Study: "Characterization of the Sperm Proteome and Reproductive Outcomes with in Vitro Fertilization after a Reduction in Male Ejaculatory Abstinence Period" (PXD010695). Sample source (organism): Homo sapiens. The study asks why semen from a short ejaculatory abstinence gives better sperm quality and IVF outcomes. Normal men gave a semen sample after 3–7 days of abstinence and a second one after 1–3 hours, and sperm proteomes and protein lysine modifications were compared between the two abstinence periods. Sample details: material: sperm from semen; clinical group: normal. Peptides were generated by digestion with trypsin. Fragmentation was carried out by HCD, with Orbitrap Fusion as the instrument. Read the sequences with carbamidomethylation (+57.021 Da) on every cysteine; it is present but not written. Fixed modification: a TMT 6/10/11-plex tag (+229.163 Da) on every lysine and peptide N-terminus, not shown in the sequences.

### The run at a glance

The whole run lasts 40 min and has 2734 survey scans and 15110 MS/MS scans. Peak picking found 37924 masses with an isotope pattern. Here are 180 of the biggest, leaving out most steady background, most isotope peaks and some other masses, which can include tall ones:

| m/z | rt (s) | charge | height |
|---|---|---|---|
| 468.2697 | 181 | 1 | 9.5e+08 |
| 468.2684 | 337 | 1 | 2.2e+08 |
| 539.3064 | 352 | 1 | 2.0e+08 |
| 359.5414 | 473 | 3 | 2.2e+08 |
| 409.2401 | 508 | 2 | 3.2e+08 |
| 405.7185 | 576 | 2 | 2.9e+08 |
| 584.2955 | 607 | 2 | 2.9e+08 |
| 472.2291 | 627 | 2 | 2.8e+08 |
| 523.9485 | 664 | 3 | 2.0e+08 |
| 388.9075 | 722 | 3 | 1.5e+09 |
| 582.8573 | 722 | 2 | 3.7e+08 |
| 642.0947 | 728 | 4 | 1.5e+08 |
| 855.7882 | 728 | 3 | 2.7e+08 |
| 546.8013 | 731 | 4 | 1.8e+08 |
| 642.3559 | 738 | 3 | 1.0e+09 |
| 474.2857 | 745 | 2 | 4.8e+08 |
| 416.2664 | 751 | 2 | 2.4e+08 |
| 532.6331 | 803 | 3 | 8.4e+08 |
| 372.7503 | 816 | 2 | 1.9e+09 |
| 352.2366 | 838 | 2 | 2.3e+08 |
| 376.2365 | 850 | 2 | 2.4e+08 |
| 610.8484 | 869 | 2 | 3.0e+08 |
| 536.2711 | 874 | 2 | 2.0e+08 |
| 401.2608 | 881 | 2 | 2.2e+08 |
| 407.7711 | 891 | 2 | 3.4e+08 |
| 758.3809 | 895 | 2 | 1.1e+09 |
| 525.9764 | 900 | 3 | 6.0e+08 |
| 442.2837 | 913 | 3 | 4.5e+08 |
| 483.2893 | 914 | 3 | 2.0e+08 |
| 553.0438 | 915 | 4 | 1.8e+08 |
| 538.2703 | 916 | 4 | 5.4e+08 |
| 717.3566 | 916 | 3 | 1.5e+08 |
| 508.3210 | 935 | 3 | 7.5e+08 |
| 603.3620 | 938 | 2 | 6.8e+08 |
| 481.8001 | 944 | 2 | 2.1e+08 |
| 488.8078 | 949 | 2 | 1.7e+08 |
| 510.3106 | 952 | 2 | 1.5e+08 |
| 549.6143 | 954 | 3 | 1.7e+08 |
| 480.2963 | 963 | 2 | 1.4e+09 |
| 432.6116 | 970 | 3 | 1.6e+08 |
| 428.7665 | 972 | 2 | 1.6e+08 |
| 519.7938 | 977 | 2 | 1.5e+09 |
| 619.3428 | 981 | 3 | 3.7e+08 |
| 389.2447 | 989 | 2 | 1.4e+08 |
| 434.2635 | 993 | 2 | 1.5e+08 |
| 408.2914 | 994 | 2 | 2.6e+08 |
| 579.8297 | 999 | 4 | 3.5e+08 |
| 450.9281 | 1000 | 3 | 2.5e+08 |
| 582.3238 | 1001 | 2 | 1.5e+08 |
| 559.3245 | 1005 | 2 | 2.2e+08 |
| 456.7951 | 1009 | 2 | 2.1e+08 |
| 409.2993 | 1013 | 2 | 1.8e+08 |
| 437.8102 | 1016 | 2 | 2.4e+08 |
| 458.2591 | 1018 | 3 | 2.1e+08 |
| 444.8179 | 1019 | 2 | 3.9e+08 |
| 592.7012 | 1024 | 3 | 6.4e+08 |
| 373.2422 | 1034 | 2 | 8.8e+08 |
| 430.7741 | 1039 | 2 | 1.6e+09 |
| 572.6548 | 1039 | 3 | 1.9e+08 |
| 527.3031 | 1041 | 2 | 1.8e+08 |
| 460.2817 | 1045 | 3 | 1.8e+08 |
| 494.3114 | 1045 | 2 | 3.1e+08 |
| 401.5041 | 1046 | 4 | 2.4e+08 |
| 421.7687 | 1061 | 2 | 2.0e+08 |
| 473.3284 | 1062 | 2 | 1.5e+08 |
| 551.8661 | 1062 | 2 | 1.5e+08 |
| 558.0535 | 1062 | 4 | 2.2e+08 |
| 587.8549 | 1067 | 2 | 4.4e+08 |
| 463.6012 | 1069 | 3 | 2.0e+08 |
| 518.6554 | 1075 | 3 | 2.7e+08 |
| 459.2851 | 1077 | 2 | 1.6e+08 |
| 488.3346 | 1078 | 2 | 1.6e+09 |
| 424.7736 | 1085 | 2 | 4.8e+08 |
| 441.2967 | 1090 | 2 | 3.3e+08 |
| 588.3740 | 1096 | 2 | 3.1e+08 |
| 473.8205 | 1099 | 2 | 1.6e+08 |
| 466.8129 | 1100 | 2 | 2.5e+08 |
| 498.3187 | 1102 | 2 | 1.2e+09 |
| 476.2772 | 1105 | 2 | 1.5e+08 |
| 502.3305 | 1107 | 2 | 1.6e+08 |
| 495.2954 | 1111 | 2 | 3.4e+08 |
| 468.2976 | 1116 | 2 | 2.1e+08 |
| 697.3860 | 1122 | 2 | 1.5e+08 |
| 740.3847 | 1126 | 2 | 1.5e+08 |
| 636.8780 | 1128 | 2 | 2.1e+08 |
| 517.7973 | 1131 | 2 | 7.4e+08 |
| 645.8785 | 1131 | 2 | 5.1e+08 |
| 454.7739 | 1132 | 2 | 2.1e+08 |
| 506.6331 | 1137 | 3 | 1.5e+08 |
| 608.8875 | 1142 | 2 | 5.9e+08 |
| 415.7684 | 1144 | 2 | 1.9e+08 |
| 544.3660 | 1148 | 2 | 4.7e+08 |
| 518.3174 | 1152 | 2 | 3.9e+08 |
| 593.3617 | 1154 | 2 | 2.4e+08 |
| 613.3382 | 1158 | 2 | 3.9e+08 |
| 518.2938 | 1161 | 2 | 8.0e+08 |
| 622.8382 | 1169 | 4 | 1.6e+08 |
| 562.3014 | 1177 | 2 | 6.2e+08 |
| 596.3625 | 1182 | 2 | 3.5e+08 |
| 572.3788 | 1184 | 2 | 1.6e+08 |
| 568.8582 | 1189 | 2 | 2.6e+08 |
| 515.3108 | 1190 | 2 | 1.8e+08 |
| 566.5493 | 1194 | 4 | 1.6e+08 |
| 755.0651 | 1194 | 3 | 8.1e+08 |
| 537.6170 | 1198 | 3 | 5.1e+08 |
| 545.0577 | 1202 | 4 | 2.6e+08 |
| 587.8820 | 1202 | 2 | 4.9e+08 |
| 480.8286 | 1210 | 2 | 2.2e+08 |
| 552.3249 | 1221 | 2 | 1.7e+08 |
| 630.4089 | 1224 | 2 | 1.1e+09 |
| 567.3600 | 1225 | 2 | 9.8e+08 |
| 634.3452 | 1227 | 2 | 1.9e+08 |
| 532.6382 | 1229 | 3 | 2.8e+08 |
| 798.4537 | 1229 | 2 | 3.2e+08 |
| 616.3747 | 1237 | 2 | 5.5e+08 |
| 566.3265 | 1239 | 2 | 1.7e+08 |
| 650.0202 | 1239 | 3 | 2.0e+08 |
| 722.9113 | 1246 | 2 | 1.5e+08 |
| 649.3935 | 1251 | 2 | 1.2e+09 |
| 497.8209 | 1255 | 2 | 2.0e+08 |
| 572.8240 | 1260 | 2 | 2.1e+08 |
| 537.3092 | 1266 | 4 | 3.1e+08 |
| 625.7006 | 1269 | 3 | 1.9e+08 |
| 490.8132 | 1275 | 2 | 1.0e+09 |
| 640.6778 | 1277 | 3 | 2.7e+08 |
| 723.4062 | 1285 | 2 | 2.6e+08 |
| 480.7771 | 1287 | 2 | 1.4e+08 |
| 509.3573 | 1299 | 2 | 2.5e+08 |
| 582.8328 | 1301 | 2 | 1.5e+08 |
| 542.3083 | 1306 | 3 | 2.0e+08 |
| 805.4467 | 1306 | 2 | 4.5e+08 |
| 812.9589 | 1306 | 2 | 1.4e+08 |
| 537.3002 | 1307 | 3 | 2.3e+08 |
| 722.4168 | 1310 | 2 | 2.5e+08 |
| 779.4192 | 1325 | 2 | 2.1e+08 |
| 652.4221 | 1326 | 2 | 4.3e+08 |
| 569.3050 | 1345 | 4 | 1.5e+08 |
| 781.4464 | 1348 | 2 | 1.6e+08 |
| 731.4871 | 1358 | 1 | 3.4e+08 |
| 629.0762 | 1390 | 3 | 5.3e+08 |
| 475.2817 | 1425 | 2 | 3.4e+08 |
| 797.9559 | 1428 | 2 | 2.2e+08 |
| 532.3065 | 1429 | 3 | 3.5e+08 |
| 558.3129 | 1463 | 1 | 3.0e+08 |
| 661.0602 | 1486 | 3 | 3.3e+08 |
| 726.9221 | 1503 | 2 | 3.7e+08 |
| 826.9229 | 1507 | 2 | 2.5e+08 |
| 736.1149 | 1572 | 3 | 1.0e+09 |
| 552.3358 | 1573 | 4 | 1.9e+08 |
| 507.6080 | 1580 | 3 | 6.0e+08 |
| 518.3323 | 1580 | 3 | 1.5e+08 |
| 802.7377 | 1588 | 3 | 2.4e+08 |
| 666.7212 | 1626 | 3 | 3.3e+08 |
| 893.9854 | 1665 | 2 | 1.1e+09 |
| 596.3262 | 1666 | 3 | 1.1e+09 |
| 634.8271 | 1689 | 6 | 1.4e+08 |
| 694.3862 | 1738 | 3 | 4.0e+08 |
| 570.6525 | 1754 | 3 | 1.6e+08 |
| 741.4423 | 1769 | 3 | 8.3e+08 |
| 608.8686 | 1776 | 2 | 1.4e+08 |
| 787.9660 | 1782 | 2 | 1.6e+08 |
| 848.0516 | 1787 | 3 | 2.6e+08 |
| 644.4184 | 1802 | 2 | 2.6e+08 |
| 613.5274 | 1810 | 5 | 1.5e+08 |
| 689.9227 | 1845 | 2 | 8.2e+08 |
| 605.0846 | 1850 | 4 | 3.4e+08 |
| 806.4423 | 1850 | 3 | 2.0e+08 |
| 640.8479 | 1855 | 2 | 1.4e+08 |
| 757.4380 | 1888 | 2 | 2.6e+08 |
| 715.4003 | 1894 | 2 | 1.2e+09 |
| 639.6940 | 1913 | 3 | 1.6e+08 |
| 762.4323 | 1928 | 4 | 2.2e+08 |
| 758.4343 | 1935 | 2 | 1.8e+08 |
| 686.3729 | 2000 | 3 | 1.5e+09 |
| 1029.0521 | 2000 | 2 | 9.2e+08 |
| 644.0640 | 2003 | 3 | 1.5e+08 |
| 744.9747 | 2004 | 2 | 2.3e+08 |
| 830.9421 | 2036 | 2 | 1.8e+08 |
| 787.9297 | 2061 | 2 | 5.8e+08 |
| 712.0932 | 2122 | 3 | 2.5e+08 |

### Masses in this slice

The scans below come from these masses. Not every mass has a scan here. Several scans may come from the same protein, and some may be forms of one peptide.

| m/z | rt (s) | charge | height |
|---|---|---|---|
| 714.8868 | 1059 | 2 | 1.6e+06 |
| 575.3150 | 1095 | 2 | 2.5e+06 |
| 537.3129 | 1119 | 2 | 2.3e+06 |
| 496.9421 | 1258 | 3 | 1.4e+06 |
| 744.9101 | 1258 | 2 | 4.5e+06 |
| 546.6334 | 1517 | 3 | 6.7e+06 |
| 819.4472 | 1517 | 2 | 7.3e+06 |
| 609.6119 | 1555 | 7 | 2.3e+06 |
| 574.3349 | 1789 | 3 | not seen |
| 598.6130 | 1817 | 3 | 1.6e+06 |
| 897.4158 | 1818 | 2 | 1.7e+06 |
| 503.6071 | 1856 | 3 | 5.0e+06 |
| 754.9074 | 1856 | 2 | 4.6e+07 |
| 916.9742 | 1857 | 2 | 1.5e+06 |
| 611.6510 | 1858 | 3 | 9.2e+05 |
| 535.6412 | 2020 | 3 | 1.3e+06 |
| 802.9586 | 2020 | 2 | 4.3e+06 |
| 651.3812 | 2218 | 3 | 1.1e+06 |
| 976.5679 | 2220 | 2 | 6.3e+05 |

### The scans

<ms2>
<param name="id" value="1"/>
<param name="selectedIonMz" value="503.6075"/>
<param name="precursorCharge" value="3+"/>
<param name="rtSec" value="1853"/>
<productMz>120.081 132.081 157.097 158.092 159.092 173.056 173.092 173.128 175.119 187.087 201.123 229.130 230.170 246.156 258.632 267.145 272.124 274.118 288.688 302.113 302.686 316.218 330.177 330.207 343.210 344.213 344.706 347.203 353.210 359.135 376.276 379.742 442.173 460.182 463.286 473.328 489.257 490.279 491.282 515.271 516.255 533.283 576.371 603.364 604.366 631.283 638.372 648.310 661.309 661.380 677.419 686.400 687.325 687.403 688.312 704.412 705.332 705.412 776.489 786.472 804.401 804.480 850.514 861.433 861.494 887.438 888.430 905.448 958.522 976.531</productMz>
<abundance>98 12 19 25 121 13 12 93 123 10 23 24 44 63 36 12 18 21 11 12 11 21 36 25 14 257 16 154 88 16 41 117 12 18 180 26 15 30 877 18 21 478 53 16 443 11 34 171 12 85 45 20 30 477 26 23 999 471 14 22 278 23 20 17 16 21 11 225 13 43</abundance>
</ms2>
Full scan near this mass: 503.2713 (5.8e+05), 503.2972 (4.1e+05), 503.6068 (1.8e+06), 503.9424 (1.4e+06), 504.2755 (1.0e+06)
First choice: NFLTVGDWTAR
Assignment confidence: 0.99
Explained peaks: 120.081 [imm. F], 157.097 [internal VG], 158.092 [y1-NH3], 159.092 [imm. W], 173.056 [internal GD], 173.092 [internal TA], 173.128 [internal TV-CO], 175.119 [y1], 201.123 [internal TV], 229.130 [y2-NH3], 230.170 [intact tag], 246.156 [y2], 258.632 [y4-NH3^2], 267.145 [y4^2], 272.124 [internal VGD], 274.118 [internal DW-CO], 302.113 [internal DW], 316.218 [a1], 330.177 [y3-NH3], 344.213 [b1], 347.203 [y3], 359.135 [internal GDW], 460.182 [internal GDWT], 463.286 [a2], 491.282 [b2], 515.271 [y4-H2O], 516.255 [y4-NH3], 533.283 [y4], 576.371 [a3], 604.366 [b3], 631.283 [y5-NH3], 648.310 [y5], 677.419 [a4], 687.325 [y6-H2O], 687.403 [b4-H2O], 705.332 [y6], 705.412 [b4], 776.489 [a5], 786.472 [b5-H2O], 804.401 [y7], 804.480 [b5], 887.438 [y8-H2O], 905.448 [y8], 958.522 [b7-H2O], 976.531 [b7]

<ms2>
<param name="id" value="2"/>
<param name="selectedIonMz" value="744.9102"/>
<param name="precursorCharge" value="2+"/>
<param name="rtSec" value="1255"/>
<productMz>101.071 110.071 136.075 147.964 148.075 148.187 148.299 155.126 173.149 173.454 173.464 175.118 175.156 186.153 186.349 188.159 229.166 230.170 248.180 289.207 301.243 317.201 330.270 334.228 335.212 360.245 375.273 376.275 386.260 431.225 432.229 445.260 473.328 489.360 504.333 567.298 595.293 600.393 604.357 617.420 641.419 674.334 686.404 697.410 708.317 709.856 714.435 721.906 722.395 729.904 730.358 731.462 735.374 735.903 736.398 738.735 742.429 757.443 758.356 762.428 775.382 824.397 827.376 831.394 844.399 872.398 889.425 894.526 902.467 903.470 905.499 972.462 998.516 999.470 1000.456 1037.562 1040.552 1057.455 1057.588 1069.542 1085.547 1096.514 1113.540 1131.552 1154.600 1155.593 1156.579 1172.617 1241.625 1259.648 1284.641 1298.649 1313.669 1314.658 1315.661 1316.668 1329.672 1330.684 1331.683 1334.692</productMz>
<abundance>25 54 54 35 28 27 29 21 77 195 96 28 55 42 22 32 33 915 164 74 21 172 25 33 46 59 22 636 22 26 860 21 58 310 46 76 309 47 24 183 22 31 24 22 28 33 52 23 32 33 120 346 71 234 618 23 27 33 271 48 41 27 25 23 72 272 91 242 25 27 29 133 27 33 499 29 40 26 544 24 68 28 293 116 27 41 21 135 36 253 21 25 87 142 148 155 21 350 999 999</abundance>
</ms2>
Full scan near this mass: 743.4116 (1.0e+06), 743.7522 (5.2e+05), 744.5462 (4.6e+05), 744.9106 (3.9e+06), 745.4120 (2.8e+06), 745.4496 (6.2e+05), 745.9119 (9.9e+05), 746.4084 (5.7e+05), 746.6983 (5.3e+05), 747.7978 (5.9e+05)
First choice: SDYYNQLK
Assignment confidence: 0.99
Explained peaks: 101.071 [imm. Q], 136.075 [imm. Y], 230.170 [intact tag], 289.207 [a1], 317.201 [b1], 376.275 [y1], 432.229 [b2], 489.360 [y2], 567.298 [a3], 595.293 [b3], 600.393 [y3-NH3], 617.420 [y3], 714.435 [y4-NH3], 730.358 [a4], 731.462 [y4], 735.903 [precursor-H2O^2], 736.398 [precursor-NH3^2], 758.356 [b4], 844.399 [a5], 872.398 [b5], 894.526 [y5], 972.462 [a6], 1000.456 [b6], 1040.552 [y6-NH3], 1057.588 [y6], 1085.547 [a7], 1096.514 [b7-NH3], 1113.540 [b7], 1154.600 [y7-H2O], 1155.593 [y7-NH3], 1172.617 [y7]

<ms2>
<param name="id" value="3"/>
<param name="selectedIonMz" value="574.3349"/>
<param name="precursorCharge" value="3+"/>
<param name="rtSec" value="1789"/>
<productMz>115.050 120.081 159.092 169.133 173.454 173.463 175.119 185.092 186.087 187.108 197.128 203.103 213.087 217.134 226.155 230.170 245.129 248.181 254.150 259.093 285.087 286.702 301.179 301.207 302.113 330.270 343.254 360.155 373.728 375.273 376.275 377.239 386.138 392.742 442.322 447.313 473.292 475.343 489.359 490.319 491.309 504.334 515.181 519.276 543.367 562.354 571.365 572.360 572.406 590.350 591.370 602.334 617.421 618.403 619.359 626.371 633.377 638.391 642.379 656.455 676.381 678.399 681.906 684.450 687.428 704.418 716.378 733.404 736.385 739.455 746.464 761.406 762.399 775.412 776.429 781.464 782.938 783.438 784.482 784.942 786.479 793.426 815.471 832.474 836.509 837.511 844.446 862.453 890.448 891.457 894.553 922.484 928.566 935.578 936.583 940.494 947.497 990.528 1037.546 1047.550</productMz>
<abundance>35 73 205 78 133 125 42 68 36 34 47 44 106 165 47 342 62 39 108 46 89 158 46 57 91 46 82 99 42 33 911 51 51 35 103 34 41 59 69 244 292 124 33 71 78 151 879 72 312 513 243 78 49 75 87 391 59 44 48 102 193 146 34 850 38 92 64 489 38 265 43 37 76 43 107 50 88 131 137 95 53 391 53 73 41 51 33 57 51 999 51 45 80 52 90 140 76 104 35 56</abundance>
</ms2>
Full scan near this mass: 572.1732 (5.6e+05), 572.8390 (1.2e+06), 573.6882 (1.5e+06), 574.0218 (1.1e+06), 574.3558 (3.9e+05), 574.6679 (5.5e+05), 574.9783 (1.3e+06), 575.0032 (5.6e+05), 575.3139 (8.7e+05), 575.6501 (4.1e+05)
First choice: FIENELEIQK
Assignment confidence: 0.99
Explained peaks: 120.081 [imm. F], 230.170 [intact tag], 373.728 [y4^2], 376.275 [y1], 377.239 [b1], 490.319 [b2], 504.334 [y2], 591.370 [a3], 617.421 [y3], 619.359 [b3], 716.378 [b4-NH3], 733.404 [b4], 746.464 [y4], 844.446 [b5-H2O], 862.453 [b5]
Probably mixed in: FNVWDVGGQDK, charge 3, m/z 574.98; its peaks: 590.350 [b3], 676.381 [y4], 776.429 [b4], 832.474 [y6], 891.457 [b5], 947.497 [y7], 990.528 [b6], 1047.550 [b7]

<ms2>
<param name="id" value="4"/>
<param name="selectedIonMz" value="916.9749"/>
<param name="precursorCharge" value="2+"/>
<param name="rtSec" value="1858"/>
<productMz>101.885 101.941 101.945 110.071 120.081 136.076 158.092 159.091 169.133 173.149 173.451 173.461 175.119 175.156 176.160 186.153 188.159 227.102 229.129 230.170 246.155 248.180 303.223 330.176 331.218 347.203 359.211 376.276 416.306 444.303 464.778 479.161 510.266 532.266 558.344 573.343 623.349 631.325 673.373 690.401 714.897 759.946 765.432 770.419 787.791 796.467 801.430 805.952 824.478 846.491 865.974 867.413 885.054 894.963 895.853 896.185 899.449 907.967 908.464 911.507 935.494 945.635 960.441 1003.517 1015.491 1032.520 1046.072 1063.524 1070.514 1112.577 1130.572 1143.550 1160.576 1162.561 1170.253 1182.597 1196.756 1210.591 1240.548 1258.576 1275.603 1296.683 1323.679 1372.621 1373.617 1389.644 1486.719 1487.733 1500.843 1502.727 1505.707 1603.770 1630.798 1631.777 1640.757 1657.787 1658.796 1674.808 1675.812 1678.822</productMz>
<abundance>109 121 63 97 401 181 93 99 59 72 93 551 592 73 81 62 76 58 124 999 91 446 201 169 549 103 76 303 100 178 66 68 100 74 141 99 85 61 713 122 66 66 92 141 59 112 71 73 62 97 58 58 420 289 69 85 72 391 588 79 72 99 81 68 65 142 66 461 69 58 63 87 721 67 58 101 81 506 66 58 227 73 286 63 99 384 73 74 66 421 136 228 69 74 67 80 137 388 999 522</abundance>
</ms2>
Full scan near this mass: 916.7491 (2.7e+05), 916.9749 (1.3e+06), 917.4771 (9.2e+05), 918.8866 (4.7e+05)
First choice: TINDQDFFLYTAR
Assignment confidence: 0.98
Explained peaks: 120.081 [imm. F], 136.076 [imm. Y], 158.092 [y1-NH3], 175.119 [y1], 229.129 [y2-NH3], 230.170 [intact tag], 246.155 [y2], 303.223 [a1], 330.176 [y3-NH3], 331.218 [b1], 347.203 [y3], 416.306 [a2], 444.303 [b2], 510.266 [y4], 558.344 [b3], 623.349 [y5], 673.373 [b4], 770.419 [y6], 801.430 [b5], 907.967 [precursor-H2O^2], 908.464 [precursor-NH3^2], 1015.491 [y8-NH3], 1032.520 [y8], 1063.524 [b7], 1143.550 [y9-NH3], 1160.576 [y9], 1182.597 [a8], 1210.591 [b8], 1258.576 [y10-NH3], 1275.603 [y10], 1323.679 [b9], 1372.621 [y11-NH3], 1373.617 [y11-NH3 M+1], 1389.644 [y11], 1502.727 [y12]

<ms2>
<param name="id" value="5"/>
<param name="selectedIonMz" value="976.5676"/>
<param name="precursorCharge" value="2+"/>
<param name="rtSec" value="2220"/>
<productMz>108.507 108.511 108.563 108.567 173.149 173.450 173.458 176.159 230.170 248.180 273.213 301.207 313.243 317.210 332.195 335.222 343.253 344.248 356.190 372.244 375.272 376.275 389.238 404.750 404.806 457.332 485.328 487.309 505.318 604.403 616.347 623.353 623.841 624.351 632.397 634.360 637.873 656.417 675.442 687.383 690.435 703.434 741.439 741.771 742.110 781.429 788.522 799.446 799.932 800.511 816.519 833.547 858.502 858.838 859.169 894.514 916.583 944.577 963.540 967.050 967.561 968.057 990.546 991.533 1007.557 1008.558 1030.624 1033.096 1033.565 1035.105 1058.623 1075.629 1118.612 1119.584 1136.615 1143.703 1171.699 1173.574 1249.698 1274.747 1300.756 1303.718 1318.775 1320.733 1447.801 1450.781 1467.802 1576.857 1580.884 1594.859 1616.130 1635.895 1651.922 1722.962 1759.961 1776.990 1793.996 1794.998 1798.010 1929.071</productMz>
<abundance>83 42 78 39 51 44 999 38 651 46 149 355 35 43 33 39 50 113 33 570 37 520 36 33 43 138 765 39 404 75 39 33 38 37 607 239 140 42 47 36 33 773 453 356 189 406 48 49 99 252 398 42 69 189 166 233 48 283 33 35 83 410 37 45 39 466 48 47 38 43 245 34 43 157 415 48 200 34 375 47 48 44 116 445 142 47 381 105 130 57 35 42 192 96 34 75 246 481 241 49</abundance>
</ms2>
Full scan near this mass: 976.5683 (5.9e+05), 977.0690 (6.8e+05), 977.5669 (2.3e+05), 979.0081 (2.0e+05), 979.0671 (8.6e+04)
First choice: AALFALQNLFEEK
Assignment confidence: 0.99
Explained peaks: 230.170 [intact tag], 273.213 [a1], 301.207 [b1], 332.195 [internal ALF], 344.248 [a2], 356.190 [internal LQN], 372.244 [b2], 376.275 [y1], 457.332 [a3], 485.328 [b3], 487.309 [y2-H2O], 505.318 [y2], 604.403 [a4], 616.347 [y3-H2O], 632.397 [b4], 634.360 [y3], 675.442 [a5], 703.434 [b5], 781.429 [y4], 788.522 [a6], 816.519 [b6], 894.514 [y5], 916.583 [a7], 944.577 [b7], 967.561 [precursor-H2O^2], 968.057 [precursor-NH3^2], 990.546 [y6-H2O], 991.533 [y6-NH3], 1008.558 [y6], 1030.624 [a8], 1058.623 [b8], 1118.612 [y7-H2O], 1119.584 [y7-NH3], 1136.615 [y7], 1143.703 [a9], 1171.699 [b9], 1249.698 [y8], 1300.756 [b10-H2O], 1303.718 [y9-NH3], 1318.775 [b10], 1320.733 [y9], 1450.781 [y10-NH3], 1467.802 [y10], 1576.857 [b12], 1580.884 [y11], 1651.922 [y12]

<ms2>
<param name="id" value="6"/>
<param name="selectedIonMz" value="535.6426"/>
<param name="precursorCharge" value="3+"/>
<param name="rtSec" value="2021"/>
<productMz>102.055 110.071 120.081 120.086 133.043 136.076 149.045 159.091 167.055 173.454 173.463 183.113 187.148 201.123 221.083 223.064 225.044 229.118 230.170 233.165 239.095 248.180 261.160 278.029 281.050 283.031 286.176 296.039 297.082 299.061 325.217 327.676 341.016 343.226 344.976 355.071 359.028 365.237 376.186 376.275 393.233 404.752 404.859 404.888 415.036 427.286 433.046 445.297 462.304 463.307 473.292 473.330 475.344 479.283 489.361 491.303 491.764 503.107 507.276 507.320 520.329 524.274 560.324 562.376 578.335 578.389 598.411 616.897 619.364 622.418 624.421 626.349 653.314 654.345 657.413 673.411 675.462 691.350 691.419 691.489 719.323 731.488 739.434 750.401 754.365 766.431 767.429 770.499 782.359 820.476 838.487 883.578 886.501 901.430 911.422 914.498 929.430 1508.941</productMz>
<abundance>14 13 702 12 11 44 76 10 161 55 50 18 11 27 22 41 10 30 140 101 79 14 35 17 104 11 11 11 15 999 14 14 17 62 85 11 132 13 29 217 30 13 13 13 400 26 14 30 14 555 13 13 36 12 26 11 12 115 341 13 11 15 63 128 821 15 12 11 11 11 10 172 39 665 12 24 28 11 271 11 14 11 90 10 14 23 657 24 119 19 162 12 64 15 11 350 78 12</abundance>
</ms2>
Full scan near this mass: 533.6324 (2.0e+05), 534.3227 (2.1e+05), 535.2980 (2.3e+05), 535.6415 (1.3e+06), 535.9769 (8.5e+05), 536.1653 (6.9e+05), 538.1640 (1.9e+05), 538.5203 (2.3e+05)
First choice: YNFLFLDSK
Assignment confidence: 0.99
Explained peaks: 120.081 [imm. F], 136.076 [imm. Y], 201.123 [internal LD-CO], 229.118 [internal LD], 230.170 [intact tag], 233.165 [internal FL-CO], 261.160 [internal FL], 365.237 [a1], 376.186 [internal FLD], 376.275 [y1], 393.233 [b1], 445.297 [y2-H2O], 463.307 [y2], 479.283 [a2], 507.276 [b2], 560.324 [y3-H2O], 578.335 [y3], 626.349 [a3], 654.345 [b3], 673.411 [y4-H2O], 691.419 [y4], 739.434 [a4], 750.401 [b4-NH3], 767.429 [b4], 820.476 [y5-H2O], 838.487 [y5], 886.501 [a5], 914.498 [b5]

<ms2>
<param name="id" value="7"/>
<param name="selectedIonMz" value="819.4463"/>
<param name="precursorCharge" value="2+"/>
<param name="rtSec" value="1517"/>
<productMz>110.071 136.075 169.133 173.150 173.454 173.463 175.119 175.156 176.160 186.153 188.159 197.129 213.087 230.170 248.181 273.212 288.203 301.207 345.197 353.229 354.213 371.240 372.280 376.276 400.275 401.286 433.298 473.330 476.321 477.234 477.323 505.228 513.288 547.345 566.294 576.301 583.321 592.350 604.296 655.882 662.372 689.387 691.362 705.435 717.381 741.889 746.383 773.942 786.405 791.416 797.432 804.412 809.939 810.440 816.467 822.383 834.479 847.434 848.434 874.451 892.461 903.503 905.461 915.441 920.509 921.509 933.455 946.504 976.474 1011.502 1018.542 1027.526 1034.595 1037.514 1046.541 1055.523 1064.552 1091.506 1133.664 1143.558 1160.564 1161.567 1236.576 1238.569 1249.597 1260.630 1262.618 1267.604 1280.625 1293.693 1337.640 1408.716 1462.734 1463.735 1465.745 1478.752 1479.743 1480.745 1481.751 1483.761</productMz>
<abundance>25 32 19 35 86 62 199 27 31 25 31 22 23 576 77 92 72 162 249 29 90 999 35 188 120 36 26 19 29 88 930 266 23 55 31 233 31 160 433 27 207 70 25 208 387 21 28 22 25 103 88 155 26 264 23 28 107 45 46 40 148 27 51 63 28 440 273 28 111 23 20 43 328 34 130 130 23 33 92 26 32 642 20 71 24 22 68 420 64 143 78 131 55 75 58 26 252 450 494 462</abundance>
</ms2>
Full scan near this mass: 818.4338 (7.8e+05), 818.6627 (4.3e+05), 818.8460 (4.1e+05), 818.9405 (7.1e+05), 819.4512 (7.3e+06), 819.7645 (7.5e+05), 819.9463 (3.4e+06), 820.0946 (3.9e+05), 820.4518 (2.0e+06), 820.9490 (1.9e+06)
First choice: DCVISELDTK
Assignment confidence: 0.99
Explained peaks: 230.170 [intact tag], 345.197 [b1], 376.276 [y1], 477.234 [a2], 477.323 [y2], 505.228 [b2], 576.301 [a3], 592.350 [y3], 604.296 [b3], 689.387 [a4], 705.435 [y4], 717.381 [b4], 786.405 [b5-H2O], 804.412 [b5], 810.440 [precursor-H2O^2], 816.467 [y5-H2O], 834.479 [y5], 903.503 [y6-H2O], 905.461 [a6], 915.441 [b6-H2O], 921.509 [y6], 933.455 [b6], 1018.542 [a7], 1034.595 [y7], 1046.541 [b7], 1133.664 [y8], 1143.558 [b8-H2O], 1161.567 [b8], 1262.618 [b9], 1293.693 [y9]
Probably mixed in: AVFDETYPDPVR, charge 2, m/z 819.42; its peaks: 175.119 [y1], 371.240 [y3], 400.275 [b2], 547.345 [b3], 583.321 [y5], 662.372 [b4], 746.383 [y6], 791.416 [b5], 847.434 [y7], 892.461 [b6], 976.474 [y8], 1055.523 [b7], 1091.506 [y9], 1238.569 [y10], 1267.604 [b9], 1337.640 [y11], 1463.735 [b11]

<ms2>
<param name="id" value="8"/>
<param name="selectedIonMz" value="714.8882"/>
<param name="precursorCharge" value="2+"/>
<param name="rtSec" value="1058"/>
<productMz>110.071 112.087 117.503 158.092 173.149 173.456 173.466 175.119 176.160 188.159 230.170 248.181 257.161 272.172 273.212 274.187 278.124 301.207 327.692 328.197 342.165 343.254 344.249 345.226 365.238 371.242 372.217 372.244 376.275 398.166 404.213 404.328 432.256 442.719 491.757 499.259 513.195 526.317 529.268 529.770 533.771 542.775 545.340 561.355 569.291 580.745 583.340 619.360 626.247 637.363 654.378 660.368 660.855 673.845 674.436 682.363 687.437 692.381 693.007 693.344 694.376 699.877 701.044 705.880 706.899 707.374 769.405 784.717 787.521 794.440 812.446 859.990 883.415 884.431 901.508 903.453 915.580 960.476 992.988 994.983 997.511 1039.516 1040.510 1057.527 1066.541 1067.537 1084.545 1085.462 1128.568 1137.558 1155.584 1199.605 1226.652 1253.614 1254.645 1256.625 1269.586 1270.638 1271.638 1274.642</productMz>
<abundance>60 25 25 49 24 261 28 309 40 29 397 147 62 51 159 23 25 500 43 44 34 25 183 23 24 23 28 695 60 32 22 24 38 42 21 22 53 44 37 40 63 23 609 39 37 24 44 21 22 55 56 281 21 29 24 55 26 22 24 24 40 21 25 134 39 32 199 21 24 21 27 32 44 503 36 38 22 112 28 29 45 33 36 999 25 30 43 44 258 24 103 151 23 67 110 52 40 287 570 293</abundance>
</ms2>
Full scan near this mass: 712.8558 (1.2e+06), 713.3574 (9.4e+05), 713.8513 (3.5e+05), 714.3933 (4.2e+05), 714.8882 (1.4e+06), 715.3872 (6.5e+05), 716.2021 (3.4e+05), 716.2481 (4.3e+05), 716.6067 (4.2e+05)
First choice: AAPGGADDLSAVR
Assignment confidence: 0.99
Explained peaks: 112.087 [imm. R-NH3], 158.092 [y1-NH3], 175.119 [y1], 230.170 [intact tag], 257.161 [y2-NH3], 273.212 [a1], 274.187 [y2], 301.207 [b1], 328.197 [y3-NH3], 344.249 [a2], 345.226 [y3], 372.244 [b2], 398.166 [internal PGGAD], 432.256 [y4], 513.195 [internal PGGADD], 526.317 [b4], 529.268 [y11^2], 529.770 [y11^2 M+1], 545.340 [y5], 583.340 [b5], 654.378 [b6], 660.368 [y6], 705.880 [precursor-H2O^2], 769.405 [b7], 884.431 [b8], 903.453 [y9], 960.476 [y10], 997.511 [b9], 1039.516 [y11-H2O], 1057.527 [y11], 1066.541 [b10-H2O], 1067.537 [b10-H2O M+1], 1084.545 [b10], 1128.568 [y12], 1155.584 [b11], 1226.652 [a12], 1254.645 [b12]

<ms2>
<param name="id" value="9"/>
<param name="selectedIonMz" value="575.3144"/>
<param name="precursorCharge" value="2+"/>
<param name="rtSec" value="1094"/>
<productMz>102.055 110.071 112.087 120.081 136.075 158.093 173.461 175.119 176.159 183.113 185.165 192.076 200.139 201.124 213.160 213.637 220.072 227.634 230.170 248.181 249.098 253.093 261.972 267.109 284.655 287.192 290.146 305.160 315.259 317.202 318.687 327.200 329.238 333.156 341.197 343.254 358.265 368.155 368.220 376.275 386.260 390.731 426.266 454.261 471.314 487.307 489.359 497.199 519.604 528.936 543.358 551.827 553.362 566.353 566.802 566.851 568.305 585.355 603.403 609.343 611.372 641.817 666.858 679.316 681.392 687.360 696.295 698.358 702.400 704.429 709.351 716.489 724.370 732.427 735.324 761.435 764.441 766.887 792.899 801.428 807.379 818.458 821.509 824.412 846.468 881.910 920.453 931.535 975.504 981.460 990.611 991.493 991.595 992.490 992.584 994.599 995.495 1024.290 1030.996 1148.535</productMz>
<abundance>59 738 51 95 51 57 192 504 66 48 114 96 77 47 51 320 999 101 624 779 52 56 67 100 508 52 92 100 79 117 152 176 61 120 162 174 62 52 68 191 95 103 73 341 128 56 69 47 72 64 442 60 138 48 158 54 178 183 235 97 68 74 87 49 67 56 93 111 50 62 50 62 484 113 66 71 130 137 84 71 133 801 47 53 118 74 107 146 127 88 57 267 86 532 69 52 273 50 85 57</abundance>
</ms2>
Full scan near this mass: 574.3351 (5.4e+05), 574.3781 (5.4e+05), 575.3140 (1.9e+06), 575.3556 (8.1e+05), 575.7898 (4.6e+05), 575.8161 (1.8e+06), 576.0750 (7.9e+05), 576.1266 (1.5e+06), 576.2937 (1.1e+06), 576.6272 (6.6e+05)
First choice: LQNFNER
Assignment confidence: 0.90
Explained peaks: 102.055 [imm. E], 112.087 [imm. R-NH3], 120.081 [imm. F], 158.093 [y1-NH3], 175.119 [y1], 230.170 [intact tag], 315.259 [a1], 343.254 [b1], 471.314 [b2], 566.802 [precursor-NH3^2], 585.355 [b3], 679.316 [y5], 704.429 [a4], 732.427 [b4], 807.379 [y6], 846.468 [b5], 975.504 [b6]

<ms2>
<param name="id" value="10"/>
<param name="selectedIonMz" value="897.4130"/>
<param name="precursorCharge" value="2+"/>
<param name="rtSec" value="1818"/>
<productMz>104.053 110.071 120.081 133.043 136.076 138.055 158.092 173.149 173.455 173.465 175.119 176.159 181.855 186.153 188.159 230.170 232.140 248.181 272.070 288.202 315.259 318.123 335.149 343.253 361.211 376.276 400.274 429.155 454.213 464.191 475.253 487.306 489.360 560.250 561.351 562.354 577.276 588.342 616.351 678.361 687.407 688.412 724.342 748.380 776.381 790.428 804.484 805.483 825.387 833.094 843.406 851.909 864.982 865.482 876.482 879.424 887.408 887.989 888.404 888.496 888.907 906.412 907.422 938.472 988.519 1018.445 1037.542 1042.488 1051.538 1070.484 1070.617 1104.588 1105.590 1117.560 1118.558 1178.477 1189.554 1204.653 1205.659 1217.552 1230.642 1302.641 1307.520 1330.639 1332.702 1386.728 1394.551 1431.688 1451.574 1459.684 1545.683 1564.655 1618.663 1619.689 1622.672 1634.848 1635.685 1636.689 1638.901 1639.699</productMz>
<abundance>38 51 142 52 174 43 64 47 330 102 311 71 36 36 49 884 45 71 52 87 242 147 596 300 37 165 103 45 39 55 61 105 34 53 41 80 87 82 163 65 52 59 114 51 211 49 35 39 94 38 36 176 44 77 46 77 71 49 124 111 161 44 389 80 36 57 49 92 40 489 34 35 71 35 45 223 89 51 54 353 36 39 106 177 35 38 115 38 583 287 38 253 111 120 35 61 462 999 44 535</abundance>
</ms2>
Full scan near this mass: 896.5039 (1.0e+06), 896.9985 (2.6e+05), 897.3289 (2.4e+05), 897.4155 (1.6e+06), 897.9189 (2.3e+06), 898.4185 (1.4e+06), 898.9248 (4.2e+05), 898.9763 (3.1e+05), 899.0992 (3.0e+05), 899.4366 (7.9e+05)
First choice: LGSECMYFLECR
Assignment confidence: 0.99
Explained peaks: 104.053 [imm. M], 120.081 [imm. F], 133.043 [imm. C(cam)], 136.076 [imm. Y], 158.092 [y1-NH3], 175.119 [y1], 230.170 [intact tag], 315.259 [a1], 318.123 [y2-NH3], 335.149 [y2], 343.253 [b1], 400.274 [b2], 464.191 [y3], 487.306 [b3], 560.250 [y4-NH3], 577.276 [y4], 616.351 [b4], 724.342 [y5], 748.380 [a5], 776.381 [b5], 879.424 [a6], 887.408 [y6], 888.404 [precursor-H2O^2], 888.907 [precursor-NH3^2], 907.422 [b6], 1018.445 [y7], 1042.488 [a7], 1070.484 [b7], 1178.477 [y8], 1189.554 [a8], 1217.552 [b8], 1302.641 [a9], 1307.520 [y9], 1330.639 [b9], 1394.551 [y10], 1431.688 [a10], 1451.574 [y11], 1459.684 [b10]

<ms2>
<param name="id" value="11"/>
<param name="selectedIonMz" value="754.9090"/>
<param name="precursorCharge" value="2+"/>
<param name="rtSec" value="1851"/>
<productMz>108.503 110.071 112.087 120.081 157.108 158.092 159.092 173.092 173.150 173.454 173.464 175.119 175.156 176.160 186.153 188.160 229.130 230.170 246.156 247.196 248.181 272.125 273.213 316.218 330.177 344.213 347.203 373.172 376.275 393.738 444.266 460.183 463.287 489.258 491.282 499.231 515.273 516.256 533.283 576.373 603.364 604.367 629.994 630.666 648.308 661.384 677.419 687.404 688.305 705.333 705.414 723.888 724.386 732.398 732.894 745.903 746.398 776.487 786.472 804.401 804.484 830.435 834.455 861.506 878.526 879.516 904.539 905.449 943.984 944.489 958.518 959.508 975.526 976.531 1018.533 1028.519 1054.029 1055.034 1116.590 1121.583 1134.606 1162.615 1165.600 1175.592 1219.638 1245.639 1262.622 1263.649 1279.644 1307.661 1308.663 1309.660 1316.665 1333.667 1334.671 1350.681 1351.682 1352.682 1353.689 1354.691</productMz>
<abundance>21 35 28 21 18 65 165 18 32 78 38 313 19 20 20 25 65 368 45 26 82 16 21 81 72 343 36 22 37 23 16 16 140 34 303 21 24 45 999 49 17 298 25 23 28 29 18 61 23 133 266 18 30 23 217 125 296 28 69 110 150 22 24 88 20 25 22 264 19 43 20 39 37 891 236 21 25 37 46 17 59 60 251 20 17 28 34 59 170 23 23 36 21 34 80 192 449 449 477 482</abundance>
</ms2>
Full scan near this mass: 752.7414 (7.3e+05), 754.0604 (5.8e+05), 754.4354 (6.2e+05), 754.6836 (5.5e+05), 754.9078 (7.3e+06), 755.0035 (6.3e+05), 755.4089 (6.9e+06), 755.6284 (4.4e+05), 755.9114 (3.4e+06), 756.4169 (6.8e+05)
The same neutral mass as scan 1, in a different charge state and at about the same time. Recurring here: scan 1's y1, y2, y3, y4, y5, y6, y7 and y8.
First choice: NFLTVGDWTAR
Assignment confidence: 0.99
Explained peaks: 112.087 [imm. R-NH3], 120.081 [imm. F], 157.108 [y1-H2O], 158.092 [y1-NH3], 159.092 [imm. W], 173.092 [internal TA], 175.119 [y1], 229.130 [y2-NH3], 230.170 [intact tag], 246.156 [y2], 272.125 [internal VGD], 316.218 [a1], 330.177 [y3-NH3], 344.213 [b1], 347.203 [y3], 373.172 [internal TVGD], 460.183 [internal GDWT], 463.287 [a2], 491.282 [b2], 515.273 [y4-H2O], 516.256 [y4-NH3], 533.283 [y4], 576.373 [a3], 604.367 [b3], 648.308 [y5], 677.419 [a4], 687.404 [b4-H2O], 688.305 [y6-NH3], 705.333 [y6], 705.414 [b4], 745.903 [precursor-H2O^2], 746.398 [precursor-NH3^2], 776.487 [a5], 786.472 [b5-H2O], 804.401 [y7], 804.484 [b5], 861.506 [b6], 905.449 [y8], 958.518 [b7-H2O], 959.508 [b7-NH3], 976.531 [b7], 1018.533 [y9], 1162.615 [b8], 1165.600 [y10], 1245.639 [b9-H2O], 1263.649 [b9]

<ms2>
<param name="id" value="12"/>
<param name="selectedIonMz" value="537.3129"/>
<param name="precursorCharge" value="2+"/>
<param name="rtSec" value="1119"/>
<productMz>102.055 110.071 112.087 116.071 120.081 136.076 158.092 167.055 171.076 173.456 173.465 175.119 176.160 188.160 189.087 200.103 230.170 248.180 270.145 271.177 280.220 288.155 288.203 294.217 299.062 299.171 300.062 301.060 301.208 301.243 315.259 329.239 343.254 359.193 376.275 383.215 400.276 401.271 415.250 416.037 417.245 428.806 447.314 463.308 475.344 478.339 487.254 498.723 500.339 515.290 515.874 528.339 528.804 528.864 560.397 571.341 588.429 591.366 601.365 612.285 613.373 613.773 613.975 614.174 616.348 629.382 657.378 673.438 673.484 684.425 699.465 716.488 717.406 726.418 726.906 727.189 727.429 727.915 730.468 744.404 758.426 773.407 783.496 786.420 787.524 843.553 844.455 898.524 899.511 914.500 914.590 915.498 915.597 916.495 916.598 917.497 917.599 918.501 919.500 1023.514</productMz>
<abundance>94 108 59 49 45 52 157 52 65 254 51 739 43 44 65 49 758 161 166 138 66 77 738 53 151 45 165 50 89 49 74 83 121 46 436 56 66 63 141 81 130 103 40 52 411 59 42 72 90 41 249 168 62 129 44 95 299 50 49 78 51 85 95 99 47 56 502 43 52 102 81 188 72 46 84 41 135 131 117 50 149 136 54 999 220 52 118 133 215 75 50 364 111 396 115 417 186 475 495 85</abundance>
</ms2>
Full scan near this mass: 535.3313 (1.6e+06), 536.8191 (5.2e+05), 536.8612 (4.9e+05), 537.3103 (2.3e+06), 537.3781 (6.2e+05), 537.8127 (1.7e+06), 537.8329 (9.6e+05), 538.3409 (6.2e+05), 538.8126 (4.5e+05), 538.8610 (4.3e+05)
First choice: ANIEELR
Assignment confidence: 0.50
Other contenders: ANLEELR (confidence 0.50)
I/L variants: identical fragment masses.
Explained peaks (top candidate): 102.055 [imm. E], 112.087 [imm. R-NH3], 158.092 [y1-NH3], 175.119 [y1], 230.170 [intact tag], 271.177 [y2-NH3], 288.203 [y2], 301.208 [b1], 415.250 [b2], 417.245 [y3], 500.339 [a3], 528.339 [b3], 528.804 [precursor-NH3^2], 629.382 [a4], 657.378 [b4], 758.426 [a5], 786.420 [b5], 899.511 [b6]

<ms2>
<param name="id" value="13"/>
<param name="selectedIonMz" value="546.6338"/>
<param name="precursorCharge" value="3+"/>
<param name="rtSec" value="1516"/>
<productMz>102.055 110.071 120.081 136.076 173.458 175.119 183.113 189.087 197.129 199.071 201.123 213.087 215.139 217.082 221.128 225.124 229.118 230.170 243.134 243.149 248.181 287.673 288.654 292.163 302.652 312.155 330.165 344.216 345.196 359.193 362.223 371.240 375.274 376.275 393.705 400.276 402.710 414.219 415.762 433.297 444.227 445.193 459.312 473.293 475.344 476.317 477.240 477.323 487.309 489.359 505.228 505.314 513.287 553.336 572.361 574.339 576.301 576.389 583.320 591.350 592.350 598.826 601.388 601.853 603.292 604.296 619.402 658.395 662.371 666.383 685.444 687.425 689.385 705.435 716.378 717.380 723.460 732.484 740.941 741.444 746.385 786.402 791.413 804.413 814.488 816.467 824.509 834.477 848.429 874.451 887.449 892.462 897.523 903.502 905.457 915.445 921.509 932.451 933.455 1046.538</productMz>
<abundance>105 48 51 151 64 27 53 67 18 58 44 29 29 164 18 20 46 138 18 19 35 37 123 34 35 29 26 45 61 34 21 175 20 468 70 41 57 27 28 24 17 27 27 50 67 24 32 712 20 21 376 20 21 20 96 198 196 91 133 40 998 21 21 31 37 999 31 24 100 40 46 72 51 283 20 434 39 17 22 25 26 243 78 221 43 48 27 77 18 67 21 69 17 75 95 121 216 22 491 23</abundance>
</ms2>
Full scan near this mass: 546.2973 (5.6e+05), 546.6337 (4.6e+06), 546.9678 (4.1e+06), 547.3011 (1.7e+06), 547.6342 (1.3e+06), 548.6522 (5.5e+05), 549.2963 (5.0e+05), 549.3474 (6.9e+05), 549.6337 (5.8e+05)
The same neutral mass as scan 7, at another charge and at about the same time. Recurring here: scan 7's b6, b7, y1, y2, y3, y4, y5 and y6.
First choice: DCVISELDTK
Assignment confidence: 0.99
Explained peaks: 102.055 [imm. E], 183.113 [internal IS-H2O], 189.087 [internal SE-CO], 199.071 [internal SE-H2O], 201.123 [internal IS], 215.139 [internal EL-CO], 217.082 [internal SE], 225.124 [internal EL-H2O], 229.118 [internal LD], 230.170 [intact tag], 243.134 [internal EL], 287.673 [y3-H2O^2], 312.155 [internal ISE-H2O], 330.165 [internal ISE], 344.216 [y4-H2O^2], 345.196 [b1], 376.275 [y1], 445.193 [internal SELD], 459.312 [y2-H2O], 477.323 [y2], 505.228 [b2], 574.339 [y3-H2O], 576.301 [a3], 592.350 [y3], 604.296 [b3], 687.425 [y4-H2O], 689.385 [a4], 705.435 [y4], 717.380 [b4], 786.402 [b5-H2O], 804.413 [b5], 816.467 [y5-H2O], 834.477 [y5], 903.502 [y6-H2O], 905.457 [a6], 915.445 [b6-H2O], 921.509 [y6], 933.455 [b6], 1046.538 [b7]
Probably mixed in: AVFDETYPDPVR, charge 3, m/z 546.62; its peaks: 175.119 [y1], 371.240 [y3], 400.276 [b2], 583.320 [y5], 662.371 [b4], 746.385 [y6], 791.413 [b5], 892.462 [b6]

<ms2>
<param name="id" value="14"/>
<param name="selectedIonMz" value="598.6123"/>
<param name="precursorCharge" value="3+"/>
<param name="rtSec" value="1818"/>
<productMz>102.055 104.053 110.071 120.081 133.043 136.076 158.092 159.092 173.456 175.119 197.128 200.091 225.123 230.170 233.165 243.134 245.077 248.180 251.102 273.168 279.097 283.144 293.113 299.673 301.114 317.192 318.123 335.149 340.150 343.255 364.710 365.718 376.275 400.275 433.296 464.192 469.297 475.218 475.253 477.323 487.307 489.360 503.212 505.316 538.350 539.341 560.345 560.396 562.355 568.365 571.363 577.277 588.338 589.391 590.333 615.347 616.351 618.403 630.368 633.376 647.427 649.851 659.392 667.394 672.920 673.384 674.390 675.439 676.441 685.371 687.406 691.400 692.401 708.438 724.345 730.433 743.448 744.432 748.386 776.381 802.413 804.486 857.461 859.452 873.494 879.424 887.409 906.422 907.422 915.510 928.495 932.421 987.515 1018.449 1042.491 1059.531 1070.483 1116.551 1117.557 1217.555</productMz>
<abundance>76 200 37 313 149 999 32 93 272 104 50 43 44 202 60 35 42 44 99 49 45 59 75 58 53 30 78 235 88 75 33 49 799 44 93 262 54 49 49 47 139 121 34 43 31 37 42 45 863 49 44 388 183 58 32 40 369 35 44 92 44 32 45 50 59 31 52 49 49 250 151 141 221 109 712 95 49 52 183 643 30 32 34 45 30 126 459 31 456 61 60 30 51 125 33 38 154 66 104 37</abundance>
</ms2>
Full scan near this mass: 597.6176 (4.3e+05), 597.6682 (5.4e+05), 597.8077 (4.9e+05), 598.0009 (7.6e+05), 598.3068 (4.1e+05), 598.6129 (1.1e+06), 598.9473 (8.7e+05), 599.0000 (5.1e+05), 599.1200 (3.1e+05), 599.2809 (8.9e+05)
Same neutral mass as scan 10, in a different charge state and at about the same time. Recurring here: that scan's b8, y1, y2, y3, y4, y5, y6 and y7.
First choice: LGSECMYFLECR
Assignment confidence: 0.99
Explained peaks: 102.055 [imm. E], 104.053 [imm. M], 120.081 [imm. F], 133.043 [imm. C(cam)], 136.076 [imm. Y], 158.092 [y1-NH3], 175.119 [y1], 225.123 [internal LE-H2O], 230.170 [intact tag], 243.134 [internal LE], 318.123 [y2-NH3], 335.149 [y2], 343.255 [b1], 400.275 [b2], 464.192 [y3], 469.297 [b3-H2O], 487.307 [b3], 577.277 [y4], 616.351 [b4], 724.345 [y5], 748.386 [a5], 776.381 [b5], 879.424 [a6], 887.409 [y6], 907.422 [b6], 1018.449 [y7], 1042.491 [a7], 1070.483 [b7], 1217.555 [b8]
Probably mixed in: MNLVGQDEIWK, charge 3, m/z 597.67; its peaks: 376.275 [y1], 475.253 [b2], 562.355 [y2], 588.338 [b3], 675.439 [y3], 687.406 [b4], 744.432 [b5], 804.486 [y4], 987.515 [b7], 1116.551 [b8]

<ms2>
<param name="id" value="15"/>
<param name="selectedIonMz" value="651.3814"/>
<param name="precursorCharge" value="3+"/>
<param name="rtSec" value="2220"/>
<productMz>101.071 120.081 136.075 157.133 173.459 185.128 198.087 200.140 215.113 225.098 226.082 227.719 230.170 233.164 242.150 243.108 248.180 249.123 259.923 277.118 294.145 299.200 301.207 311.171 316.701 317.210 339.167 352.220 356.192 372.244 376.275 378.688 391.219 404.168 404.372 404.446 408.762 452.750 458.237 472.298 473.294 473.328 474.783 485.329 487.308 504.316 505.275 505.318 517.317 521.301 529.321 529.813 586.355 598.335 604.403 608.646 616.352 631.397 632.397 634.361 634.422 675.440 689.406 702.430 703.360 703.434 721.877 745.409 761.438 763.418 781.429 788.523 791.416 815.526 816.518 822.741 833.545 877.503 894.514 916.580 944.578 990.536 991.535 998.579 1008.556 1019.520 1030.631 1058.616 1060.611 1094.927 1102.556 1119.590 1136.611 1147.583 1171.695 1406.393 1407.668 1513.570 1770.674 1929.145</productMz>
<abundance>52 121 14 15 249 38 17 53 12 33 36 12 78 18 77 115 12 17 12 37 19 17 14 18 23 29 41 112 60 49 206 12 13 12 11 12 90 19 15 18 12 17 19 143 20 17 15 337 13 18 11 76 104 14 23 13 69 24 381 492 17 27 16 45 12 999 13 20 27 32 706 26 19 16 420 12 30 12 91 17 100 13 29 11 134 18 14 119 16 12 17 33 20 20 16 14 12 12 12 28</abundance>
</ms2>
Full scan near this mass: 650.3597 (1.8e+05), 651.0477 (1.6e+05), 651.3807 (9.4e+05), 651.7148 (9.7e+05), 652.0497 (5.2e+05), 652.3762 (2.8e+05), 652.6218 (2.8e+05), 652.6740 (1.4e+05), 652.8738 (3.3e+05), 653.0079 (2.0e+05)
The same neutral mass as scan 5, in a different charge state and at about the same time. Recurring here: that scan's b9, y1, y2, y3, y4, y5, y6 and y7.
First choice: AALFALQNLFEEK
Assignment confidence: 0.99
Explained peaks: 101.071 [imm. Q], 120.081 [imm. F], 157.133 [internal AL-CO], 185.128 [internal AL], 215.113 [internal QN-CO], 230.170 [intact tag], 242.150 [internal LQ], 243.108 [internal QN], 249.123 [internal FE-CO], 277.118 [internal FE], 301.207 [b1], 356.192 [internal LQN], 372.244 [b2], 376.275 [y1], 391.219 [y4^2], 485.329 [b3], 487.308 [y2-H2O], 505.318 [y2], 604.403 [a4], 616.352 [y3-H2O], 632.397 [b4], 634.361 [y3], 675.440 [a5], 703.434 [b5], 763.418 [y4-H2O], 781.429 [y4], 788.523 [a6], 816.518 [b6], 894.514 [y5], 916.580 [a7], 944.578 [b7], 991.535 [y6-NH3], 1008.556 [y6], 1030.631 [a8], 1058.616 [b8], 1119.590 [y7-NH3], 1136.611 [y7], 1171.695 [b9]

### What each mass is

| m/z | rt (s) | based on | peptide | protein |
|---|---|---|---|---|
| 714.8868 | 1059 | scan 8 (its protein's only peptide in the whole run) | AAPGGADDLSAVR | FHIP1B (rests on one peptide) |
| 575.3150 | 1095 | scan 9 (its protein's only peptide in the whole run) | LQNFNER | NEK1 (rests on one peptide) |
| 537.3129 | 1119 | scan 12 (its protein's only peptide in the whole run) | ANIEELR (I or L uncertain) | CFAP99 (or a close relative) (rests on one peptide) |
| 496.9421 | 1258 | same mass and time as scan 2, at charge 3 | SDYYNQLK | CCDC27 |
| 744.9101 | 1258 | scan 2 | SDYYNQLK | CCDC27 |
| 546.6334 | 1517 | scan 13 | DCVISELDTK | CCDC27 |
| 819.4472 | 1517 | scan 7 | DCVISELDTK | CCDC27 |
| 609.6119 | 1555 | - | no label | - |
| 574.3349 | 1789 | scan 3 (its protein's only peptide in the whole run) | FIENELEIQK | HDX (rests on one peptide) |
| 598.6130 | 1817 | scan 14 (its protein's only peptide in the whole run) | LGSECMYFLECR | RNF14 (rests on one peptide) |
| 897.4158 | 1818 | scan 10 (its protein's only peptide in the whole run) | LGSECMYFLECR | RNF14 (rests on one peptide) |
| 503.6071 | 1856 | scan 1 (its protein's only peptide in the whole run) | NFLTVGDWTAR | DNAI2 (rests on one peptide) |
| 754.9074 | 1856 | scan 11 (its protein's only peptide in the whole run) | NFLTVGDWTAR | DNAI2 (rests on one peptide) |
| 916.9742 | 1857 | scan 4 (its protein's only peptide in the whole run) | TINDQDFFLYTAR | MAP3K4 (rests on one peptide) |
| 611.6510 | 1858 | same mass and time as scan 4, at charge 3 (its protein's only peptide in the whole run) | TINDQDFFLYTAR | MAP3K4 (rests on one peptide) |
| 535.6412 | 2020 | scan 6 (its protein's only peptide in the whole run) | YNFLFLDSK | APOBEC3F (rests on one peptide) |
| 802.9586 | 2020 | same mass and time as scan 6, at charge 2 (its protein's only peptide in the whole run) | YNFLFLDSK | APOBEC3F (rests on one peptide) |
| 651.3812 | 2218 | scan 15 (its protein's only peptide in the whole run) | AALFALQNLFEEK | MTR (rests on one peptide) |
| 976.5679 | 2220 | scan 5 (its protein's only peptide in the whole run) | AALFALQNLFEEK | MTR (rests on one peptide) |

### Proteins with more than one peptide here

- Scans 2, 7 and 13: 2 peptides of Coiled-coil domain-containing protein 27 (CCDC27, Q2M243). These scans cover residues 523-532 and 623-630 of its 656 residues.